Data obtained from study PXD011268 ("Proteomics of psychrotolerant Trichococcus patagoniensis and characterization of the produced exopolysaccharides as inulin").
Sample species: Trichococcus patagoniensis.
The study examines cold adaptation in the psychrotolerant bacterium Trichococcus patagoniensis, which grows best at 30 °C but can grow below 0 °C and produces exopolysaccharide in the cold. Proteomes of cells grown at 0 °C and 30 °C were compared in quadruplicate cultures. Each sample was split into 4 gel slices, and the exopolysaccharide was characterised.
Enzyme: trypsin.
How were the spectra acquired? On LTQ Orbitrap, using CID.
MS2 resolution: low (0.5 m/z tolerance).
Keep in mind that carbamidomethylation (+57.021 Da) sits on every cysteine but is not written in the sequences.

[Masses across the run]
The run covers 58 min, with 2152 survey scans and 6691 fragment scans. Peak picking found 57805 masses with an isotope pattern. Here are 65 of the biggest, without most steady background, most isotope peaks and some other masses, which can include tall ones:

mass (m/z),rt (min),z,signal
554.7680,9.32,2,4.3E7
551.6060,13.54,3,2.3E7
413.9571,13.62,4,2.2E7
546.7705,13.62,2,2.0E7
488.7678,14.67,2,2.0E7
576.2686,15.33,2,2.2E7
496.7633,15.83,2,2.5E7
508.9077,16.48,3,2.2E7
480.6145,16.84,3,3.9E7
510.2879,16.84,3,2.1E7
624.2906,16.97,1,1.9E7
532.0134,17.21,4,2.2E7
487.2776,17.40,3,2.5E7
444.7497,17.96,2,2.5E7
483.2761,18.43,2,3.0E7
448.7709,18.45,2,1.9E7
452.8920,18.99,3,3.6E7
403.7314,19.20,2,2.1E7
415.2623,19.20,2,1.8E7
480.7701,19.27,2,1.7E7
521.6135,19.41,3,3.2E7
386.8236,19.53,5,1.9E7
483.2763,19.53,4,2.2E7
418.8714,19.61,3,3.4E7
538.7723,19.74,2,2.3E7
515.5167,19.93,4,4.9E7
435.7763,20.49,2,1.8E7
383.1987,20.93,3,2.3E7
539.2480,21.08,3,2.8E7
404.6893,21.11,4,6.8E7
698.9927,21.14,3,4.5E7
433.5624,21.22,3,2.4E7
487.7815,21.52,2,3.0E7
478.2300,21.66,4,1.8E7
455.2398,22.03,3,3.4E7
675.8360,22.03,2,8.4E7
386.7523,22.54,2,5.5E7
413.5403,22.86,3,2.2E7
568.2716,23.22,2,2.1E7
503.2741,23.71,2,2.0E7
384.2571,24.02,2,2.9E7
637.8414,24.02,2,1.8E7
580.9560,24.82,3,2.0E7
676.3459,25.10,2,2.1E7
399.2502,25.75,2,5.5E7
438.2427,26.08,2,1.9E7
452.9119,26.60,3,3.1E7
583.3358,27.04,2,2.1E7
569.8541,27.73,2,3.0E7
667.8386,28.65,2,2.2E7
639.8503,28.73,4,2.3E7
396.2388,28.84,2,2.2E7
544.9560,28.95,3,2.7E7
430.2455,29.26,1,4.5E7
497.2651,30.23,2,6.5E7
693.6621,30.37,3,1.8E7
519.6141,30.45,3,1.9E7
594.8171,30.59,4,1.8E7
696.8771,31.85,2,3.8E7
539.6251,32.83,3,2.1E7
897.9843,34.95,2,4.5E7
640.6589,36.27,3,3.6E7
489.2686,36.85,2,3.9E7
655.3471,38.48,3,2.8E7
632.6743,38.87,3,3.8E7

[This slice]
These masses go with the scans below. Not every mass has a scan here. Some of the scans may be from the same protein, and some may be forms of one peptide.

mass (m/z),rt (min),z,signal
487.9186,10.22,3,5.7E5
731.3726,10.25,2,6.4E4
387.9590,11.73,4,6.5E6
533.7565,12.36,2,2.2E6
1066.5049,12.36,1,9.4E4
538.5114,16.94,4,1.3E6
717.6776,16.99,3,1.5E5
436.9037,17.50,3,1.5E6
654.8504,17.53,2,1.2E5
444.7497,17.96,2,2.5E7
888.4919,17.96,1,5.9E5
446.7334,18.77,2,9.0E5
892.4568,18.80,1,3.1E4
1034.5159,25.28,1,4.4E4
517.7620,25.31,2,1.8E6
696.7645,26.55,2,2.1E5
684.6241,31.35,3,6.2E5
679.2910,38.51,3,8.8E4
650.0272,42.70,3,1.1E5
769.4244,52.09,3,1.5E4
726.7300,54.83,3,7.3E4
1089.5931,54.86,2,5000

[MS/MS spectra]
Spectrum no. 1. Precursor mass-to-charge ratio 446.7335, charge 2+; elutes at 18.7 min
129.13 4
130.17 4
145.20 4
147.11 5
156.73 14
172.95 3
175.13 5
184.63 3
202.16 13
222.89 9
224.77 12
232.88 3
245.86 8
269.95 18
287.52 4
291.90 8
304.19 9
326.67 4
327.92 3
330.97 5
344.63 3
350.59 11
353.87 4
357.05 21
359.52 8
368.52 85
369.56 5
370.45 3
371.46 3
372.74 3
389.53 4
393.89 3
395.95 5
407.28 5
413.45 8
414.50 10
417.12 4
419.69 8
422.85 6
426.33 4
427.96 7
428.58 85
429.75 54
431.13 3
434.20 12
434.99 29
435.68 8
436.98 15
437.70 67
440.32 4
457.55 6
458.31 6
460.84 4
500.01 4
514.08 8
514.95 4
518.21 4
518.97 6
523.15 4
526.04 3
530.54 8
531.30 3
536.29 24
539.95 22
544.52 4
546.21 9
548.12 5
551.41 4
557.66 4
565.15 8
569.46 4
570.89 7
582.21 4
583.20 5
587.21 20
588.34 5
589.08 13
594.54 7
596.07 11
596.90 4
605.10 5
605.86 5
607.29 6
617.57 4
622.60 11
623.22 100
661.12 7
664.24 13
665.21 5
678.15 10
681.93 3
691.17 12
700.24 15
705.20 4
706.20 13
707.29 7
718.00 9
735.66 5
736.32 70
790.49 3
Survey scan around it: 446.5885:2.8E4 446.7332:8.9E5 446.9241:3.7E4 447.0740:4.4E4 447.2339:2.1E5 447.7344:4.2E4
Assignments: y2 +ER at 304.19, y3 +M at 434.99, y4 +T at 536.29, y5 +S at 623.22, y6 +I at 736.32, y6²⁺ at 368.52, b3 +GVI at 269.95, b4 +S at 357.05, b6 +TM at 589.08, y5-H2O at 605.10, b7-H2O at 700.24, precursor-H2O²⁺ at 437.70
Leading candidate: GVISTMER 99%

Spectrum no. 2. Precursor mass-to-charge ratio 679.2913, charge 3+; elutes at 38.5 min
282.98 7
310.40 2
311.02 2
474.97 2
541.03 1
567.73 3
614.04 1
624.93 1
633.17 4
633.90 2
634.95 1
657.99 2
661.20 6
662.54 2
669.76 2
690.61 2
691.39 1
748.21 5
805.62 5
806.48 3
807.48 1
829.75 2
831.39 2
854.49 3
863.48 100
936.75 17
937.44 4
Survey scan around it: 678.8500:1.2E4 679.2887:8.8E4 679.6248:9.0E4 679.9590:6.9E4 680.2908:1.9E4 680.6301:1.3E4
Assignments: y9²⁺ at 567.73, y10²⁺ +M at 633.17, y12²⁺ +DD at 748.21, y14²⁺ +DD at 863.48, y14-H2O²⁺ at 854.49, y15²⁺ or b15-H2O²⁺ at 936.75
Leading candidate: YFDDDDMWNRAEAM(ox)LK 75% or YFDDDDM(ox)WNRAEAMLK 20%
Localization is not certain.

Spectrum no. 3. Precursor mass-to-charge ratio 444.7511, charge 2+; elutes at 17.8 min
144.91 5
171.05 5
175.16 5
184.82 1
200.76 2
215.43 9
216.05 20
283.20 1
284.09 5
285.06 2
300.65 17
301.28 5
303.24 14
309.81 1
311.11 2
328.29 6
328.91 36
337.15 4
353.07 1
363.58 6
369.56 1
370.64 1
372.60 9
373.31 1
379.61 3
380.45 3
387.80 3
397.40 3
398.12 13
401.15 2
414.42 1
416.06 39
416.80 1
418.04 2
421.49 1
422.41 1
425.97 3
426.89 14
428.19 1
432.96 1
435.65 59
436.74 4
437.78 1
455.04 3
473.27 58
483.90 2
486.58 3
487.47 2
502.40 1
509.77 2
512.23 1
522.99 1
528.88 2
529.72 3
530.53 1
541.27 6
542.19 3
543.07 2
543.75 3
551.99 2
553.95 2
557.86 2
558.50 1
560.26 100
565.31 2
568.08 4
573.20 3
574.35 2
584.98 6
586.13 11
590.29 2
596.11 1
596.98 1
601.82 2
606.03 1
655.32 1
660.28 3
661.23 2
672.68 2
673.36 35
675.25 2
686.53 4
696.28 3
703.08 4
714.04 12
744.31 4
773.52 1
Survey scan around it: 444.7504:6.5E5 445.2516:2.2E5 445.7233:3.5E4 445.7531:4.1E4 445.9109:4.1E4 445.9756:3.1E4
Assignments: y1 +R at 175.16, y2 +Q at 303.24, y4 +GL at 473.27, y5 +S at 560.26, y6 +L at 673.36, y7 +A at 744.31, y7²⁺ at 372.60, b2 +SG at 144.91, b3 +A at 216.05, b4 +L at 328.91, b7 +SGL at 586.13, b8 +Q at 714.04, b8-H2O at 696.28, b5-H2O or y3-H2O at 398.12, y3 or b5 at 416.06, precursor-H2O²⁺ at 435.65
Leading candidate: SGALSGLQR 99%

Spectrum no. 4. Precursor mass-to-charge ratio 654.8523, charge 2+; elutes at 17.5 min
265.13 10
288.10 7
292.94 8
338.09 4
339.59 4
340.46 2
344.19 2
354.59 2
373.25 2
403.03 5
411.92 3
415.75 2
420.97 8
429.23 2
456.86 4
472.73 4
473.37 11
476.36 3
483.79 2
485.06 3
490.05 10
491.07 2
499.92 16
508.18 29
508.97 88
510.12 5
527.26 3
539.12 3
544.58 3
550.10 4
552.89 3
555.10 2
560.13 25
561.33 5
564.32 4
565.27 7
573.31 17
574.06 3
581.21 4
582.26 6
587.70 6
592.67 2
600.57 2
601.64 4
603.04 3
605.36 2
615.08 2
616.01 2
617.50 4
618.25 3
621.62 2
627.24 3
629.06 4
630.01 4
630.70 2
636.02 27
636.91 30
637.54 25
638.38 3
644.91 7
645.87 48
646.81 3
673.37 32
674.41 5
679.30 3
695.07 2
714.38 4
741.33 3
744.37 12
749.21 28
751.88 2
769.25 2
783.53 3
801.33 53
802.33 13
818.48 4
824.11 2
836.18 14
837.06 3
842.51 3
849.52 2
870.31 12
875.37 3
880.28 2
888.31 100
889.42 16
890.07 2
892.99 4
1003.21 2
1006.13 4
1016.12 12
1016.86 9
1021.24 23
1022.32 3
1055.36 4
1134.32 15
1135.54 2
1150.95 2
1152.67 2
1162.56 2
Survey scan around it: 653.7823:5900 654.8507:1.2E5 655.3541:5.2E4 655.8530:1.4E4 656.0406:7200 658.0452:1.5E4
Against scan 3, this peptide measures about 420.20 Da heavier. Shared peaks include scan 3's y4, y5, y6 and y7. Moved by the same mass: that scan's b3 to 636.02 (b6 here), b4 to 749.21 (b7 here), b8 to 1134.32 (b11 here).
Assignments: y4 at 473.37, y5 +S at 560.13, y6 +L at 673.37, y7 +A at 744.37, y8 +G at 801.33, y9 +S at 888.31, y10²⁺ +K at 508.97, y11²⁺ +E at 573.31, b2 +YE at 292.94, b3 +K at 420.97, b4 +S at 508.18, b6 +GA at 636.02, b7 +L at 749.21, b8 +S at 836.18, b11 +GLQ at 1134.32, y9-H2O at 870.31, y10-H2O²⁺ at 499.92, b3-H2O at 403.03, b4-H2O at 490.05, a2 at 265.13, precursor-H2O²⁺ at 645.87, y5 isotope at 561.33, y6 isotope at 674.41, y8 isotope at 802.33, b8 isotope at 837.06, y9 isotope at 889.42
Leading candidate: YEKSGALSGLQR 99%

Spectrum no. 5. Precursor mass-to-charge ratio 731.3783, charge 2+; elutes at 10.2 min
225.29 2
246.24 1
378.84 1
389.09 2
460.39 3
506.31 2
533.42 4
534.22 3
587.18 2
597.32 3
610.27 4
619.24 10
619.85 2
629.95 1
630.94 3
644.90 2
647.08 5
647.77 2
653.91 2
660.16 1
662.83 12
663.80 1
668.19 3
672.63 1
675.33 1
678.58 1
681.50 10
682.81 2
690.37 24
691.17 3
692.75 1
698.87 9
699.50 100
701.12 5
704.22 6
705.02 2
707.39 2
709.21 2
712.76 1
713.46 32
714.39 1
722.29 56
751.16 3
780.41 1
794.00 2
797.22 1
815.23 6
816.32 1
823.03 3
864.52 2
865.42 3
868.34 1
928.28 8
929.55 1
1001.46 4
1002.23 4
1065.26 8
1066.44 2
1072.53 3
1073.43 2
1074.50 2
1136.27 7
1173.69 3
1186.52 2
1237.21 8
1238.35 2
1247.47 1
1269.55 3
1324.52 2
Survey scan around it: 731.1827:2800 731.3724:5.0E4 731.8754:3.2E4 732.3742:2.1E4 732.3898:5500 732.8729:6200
Assignments: y5 at 597.32, y6 +A at 668.19, y7 +M(ox) at 815.23, y8 +L at 928.28, y9 +H at 1065.26, y10 +A at 1136.27, y11²⁺ +T at 619.24, y12²⁺ +S at 662.83, b6 at 647.08, b7 +M(ox) at 794.00, b8 +A at 865.42, b12-H2O at 1269.55, precursor-H2O²⁺ at 722.29, y7 isotope at 816.32, y9 isotope at 1066.44
Leading candidate: HSTAHLM(ox)AHALTR 99%

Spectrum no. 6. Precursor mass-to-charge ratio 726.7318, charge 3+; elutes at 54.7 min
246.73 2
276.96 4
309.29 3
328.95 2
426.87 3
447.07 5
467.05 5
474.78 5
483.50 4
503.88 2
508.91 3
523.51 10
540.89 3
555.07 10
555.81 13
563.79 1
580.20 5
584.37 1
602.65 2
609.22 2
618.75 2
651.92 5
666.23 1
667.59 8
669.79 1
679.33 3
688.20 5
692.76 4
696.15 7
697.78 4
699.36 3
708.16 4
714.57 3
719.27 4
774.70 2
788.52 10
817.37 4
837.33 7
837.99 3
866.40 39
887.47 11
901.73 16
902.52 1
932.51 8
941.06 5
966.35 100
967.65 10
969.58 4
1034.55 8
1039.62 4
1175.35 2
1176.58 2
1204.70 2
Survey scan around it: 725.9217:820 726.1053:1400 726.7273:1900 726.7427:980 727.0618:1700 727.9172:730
Assignments: y15²⁺ at 788.52, y16²⁺ +V at 837.99, y17²⁺ +G at 866.40, y18²⁺ +A at 901.73, y19²⁺ +E at 966.35, b4 at 447.07, b9 at 932.51, y13-H2O²⁺ at 679.33
Leading candidate: VFEAGVTVEEVAKSISNSLAK 90%

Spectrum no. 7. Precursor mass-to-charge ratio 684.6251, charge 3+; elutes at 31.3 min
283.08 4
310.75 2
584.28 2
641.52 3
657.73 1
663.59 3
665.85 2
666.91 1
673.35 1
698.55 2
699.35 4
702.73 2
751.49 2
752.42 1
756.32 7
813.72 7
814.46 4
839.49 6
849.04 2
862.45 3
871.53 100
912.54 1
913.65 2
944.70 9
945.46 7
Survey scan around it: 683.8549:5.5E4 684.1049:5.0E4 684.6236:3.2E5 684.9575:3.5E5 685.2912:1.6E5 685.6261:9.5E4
Assignments: y10²⁺ at 641.52, y12²⁺ +DD at 756.32, y13²⁺ +D at 813.72, y14²⁺ +D at 871.53, y14-H2O²⁺ at 862.45, a2 at 283.08, y15²⁺ or b15-H2O²⁺ at 944.70
Leading candidate: YFDDDDM(ox)WNRAEAM(ox)LK 90%

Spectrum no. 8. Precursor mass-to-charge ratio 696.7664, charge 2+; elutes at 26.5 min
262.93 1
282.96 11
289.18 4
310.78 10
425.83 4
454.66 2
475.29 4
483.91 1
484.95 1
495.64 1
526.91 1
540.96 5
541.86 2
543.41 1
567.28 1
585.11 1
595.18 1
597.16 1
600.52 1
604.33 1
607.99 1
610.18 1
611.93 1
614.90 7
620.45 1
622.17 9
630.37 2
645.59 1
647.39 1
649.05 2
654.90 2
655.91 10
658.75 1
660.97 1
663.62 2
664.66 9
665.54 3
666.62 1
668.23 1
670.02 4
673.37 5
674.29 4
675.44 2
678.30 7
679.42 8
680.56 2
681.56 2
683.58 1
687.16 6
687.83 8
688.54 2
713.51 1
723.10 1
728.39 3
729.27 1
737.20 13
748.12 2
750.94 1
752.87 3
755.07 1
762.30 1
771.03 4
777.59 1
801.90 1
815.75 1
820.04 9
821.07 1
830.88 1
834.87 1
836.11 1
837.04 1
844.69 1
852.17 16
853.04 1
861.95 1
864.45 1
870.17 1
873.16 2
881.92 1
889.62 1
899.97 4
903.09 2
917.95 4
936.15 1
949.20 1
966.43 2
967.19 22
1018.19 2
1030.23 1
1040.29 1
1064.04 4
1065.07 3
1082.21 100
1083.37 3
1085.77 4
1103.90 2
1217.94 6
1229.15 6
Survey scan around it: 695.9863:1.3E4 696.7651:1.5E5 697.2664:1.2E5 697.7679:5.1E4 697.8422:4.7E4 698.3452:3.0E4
Assignments: y2 +NR at 289.18, y4 +M(ox)W at 622.17, y5 +D at 737.20, y6 +D at 852.17, y7 +D at 967.19, y8 +D at 1082.21, y9 +F at 1229.15, b2 +YF at 310.78, b3 +D at 425.83, b4 +D at 540.96, b5 +D at 655.91, b6 +D at 771.03, b7 +M(ox) at 917.95, y8-H2O at 1064.04, b7-H2O at 899.97, a2 at 282.96, b4 isotope at 541.86, y6 isotope at 853.04, y8 isotope at 1083.37
Leading candidate: YFDDDDM(ox)WNR 99%

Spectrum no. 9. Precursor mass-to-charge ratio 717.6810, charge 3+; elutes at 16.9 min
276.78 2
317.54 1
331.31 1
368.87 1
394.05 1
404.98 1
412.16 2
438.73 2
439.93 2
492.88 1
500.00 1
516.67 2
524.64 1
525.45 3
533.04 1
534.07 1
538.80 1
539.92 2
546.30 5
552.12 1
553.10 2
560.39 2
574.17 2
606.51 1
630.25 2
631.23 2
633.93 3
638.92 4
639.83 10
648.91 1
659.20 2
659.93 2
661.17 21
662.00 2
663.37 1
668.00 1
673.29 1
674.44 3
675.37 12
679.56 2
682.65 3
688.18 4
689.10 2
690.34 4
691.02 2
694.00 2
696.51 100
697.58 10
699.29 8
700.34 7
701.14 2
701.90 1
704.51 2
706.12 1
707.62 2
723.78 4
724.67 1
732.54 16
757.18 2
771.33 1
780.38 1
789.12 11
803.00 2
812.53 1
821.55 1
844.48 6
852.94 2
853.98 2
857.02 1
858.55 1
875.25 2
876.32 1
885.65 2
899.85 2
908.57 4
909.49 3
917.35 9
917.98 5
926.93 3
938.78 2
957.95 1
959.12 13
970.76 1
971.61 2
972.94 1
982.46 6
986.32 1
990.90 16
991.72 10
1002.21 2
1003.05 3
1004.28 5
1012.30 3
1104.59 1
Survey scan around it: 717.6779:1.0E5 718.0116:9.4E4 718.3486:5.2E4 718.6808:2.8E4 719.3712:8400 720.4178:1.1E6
Assignments: y4 at 546.30, y5 +D at 661.17, y8 +EVD at 1004.28, y12²⁺ at 732.54, y13²⁺ +L at 789.12, y14²⁺ +Q at 852.94, y15²⁺ +E at 917.35, y16²⁺ +M(ox) at 990.90, b11²⁺ at 638.92, b17²⁺ at 1003.05, y5 isotope at 662.00
Leading candidate: AVM(ox)EQLGM(ox)RVEVDDRNEK 99%

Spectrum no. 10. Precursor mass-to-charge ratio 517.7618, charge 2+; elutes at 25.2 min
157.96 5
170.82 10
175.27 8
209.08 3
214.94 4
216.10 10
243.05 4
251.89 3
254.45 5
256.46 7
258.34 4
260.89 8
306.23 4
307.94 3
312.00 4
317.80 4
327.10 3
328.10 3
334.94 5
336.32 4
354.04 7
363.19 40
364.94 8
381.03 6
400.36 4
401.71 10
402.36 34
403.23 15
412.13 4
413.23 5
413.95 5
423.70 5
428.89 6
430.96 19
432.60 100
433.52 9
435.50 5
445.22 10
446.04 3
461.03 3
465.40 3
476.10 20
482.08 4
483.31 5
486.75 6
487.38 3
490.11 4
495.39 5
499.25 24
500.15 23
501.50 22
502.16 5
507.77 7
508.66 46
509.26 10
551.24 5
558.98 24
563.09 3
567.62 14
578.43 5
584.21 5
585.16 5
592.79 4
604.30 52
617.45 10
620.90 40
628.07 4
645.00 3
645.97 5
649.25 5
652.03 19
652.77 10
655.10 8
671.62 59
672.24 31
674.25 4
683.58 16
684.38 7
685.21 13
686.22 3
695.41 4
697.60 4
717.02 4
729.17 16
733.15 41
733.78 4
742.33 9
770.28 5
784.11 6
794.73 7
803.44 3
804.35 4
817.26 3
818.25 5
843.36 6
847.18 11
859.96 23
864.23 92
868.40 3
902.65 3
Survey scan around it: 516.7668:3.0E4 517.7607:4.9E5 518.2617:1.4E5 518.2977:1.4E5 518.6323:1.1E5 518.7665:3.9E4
Assignments: y3 +GMR at 363.19, y4 +L at 476.10, y5 +Q at 604.30, y6 +E at 733.15, y7 +M at 864.23, y7²⁺ at 432.60, b2 +AV at 170.82, b4 +ME at 430.96, b5 +Q at 558.98, b6 +L at 672.24, b7 +G at 729.17, y1-NH3 at 157.96, y7-NH3 at 847.18, b6-NH3 at 655.10, precursor-H2O²⁺ at 508.66
Leading candidate: AVMEQLGMR 99%

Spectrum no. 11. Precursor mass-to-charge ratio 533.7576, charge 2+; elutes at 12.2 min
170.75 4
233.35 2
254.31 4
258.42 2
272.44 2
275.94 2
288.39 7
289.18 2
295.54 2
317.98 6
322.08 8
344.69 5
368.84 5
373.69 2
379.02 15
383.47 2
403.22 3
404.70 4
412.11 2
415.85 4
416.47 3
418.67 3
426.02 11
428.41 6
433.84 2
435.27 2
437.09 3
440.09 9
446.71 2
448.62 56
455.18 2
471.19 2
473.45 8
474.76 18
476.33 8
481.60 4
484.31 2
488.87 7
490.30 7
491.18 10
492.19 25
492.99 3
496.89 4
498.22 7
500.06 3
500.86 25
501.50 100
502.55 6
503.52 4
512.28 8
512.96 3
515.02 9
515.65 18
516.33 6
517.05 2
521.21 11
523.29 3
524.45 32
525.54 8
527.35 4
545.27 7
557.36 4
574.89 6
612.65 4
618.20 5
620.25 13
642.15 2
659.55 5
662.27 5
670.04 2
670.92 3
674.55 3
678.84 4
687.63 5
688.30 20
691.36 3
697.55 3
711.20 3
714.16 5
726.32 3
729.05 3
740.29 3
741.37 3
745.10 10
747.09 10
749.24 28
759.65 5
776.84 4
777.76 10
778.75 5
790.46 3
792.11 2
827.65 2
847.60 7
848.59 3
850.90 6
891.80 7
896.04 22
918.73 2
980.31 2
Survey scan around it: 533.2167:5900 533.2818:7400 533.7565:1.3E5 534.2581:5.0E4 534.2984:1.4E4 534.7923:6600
Assignments: y2 +M(ox)R at 322.08, y3 +G at 379.02, y4 +L at 492.19, y5 +Q at 620.25, y6 +E at 749.24, y7²⁺ +M(ox) at 448.62, b3 +AVM(ox) at 317.98, b6 +EQL at 688.30, precursor-H2O²⁺ at 524.45
Leading candidate: AVM(ox)EQLGM(ox)R 99%

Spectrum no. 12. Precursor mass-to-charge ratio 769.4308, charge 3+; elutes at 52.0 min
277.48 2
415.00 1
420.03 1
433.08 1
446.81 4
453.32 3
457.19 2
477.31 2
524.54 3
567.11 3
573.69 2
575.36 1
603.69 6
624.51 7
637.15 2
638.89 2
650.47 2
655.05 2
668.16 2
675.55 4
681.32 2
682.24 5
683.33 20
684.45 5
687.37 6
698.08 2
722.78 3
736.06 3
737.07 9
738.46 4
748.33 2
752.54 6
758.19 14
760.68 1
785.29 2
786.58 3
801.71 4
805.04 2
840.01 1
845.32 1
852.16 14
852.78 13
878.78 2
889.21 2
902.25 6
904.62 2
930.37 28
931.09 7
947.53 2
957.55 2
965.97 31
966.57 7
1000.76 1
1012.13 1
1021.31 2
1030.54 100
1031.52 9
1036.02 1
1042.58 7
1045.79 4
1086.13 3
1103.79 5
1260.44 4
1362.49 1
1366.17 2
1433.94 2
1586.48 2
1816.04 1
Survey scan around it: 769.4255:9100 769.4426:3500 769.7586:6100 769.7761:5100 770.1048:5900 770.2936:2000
Against scan 6, the neutral mass is about 128.10 Da heavier. Moved by the same mass, divided by the ion's charge: scan 6's y15²⁺ to 852.16 (y16²⁺ here), y16²⁺ to 902.25 (y17²⁺ here), y18²⁺ to 965.97 (y19²⁺ here), y19²⁺ to 1030.54 (y20²⁺ here).
Assignments: y14²⁺ at 752.54, y16²⁺ +TV at 852.16, y17²⁺ +V at 902.25, y19²⁺ +AG at 965.97, y20²⁺ +E at 1030.54, y18²⁺ or y9-NH3 at 930.37
Leading candidate: VFEAGVTVEEVAKSISNSLAKK 90%

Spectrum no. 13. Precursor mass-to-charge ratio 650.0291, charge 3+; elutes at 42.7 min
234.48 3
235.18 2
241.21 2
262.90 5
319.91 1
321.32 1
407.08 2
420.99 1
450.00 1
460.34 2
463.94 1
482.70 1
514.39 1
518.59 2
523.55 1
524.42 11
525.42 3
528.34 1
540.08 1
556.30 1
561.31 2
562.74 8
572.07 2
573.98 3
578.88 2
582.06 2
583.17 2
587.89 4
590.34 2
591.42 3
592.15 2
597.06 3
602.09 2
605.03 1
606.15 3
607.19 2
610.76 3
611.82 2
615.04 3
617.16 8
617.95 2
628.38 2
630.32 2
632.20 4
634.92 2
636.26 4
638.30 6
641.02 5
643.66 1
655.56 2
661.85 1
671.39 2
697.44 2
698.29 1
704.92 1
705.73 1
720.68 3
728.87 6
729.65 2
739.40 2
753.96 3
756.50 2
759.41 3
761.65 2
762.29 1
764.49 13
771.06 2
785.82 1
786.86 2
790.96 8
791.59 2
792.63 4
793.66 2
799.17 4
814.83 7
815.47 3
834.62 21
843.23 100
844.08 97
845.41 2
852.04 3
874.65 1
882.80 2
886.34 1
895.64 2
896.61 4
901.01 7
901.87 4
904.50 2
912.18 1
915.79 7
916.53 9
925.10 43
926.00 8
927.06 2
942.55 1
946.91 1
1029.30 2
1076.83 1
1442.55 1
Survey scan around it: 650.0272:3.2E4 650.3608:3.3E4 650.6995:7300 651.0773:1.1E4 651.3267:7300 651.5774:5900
Assignments: y3 +FIK at 407.08, y8²⁺ at 460.34, y9²⁺ +K at 524.42, y12²⁺ +FFD at 728.87, y13²⁺ +A at 764.49, y14²⁺ +T at 814.83, y15²⁺ +G at 843.23, y16²⁺ +Y at 925.10, y16³⁺ at 617.16, b2 +VY at 262.90, b12²⁺ at 671.39, y15-H2O²⁺ or y15-NH3²⁺ at 834.62
Leading candidate: VYGTAFFDKKALAEFIK 99%

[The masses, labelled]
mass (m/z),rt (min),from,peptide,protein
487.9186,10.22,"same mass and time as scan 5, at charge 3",HSTAHLM(ox)AHALTR,thrS
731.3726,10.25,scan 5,HSTAHLM(ox)AHALTR,thrS
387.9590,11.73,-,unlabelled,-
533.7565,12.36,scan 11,AVM(ox)EQLGM(ox)R,thrS
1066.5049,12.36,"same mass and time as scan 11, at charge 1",AVM(ox)EQLGM(ox)R,thrS
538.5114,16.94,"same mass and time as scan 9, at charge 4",AVM(ox)EQLGM(ox)RVEVDDRNEK,thrS
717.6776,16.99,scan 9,AVM(ox)EQLGM(ox)RVEVDDRNEK,thrS
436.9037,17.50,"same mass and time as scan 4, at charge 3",YEKSGALSGLQR,thrS
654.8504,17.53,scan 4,YEKSGALSGLQR,thrS
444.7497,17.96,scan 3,SGALSGLQR,thrS
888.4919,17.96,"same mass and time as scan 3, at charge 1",SGALSGLQR,thrS
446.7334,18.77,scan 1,GVISTMER,thrS
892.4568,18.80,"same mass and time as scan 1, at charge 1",GVISTMER,thrS
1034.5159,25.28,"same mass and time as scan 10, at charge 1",AVMEQLGMR,thrS
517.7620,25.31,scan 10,AVMEQLGMR,thrS
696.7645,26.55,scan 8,YFDDDDM(ox)WNR,thrS
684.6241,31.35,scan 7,YFDDDDM(ox)WNRAEAM(ox)LK,thrS
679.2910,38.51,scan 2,YFDDDDMWNRAEAM(ox)LK (site uncertain),thrS
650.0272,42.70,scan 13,VYGTAFFDKKALAEFIK,thrS
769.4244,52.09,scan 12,VFEAGVTVEEVAKSISNSLAKK,thrS
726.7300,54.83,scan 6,VFEAGVTVEEVAKSISNSLAK,thrS
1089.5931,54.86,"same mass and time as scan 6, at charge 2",VFEAGVTVEEVAKSISNSLAK,thrS

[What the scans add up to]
- Scans 1, 2, 3, 4, 5, 6, 7, 8, 9, 10, 11, 12 and 13: 11 peptides of Threonine--tRNA ligase (thrS, A0A2T5IQX5). These scans cover residues 15-36, 75-87, 217-233, 366-377, 433-448, 520-527 and 568-585 of its 644 residues.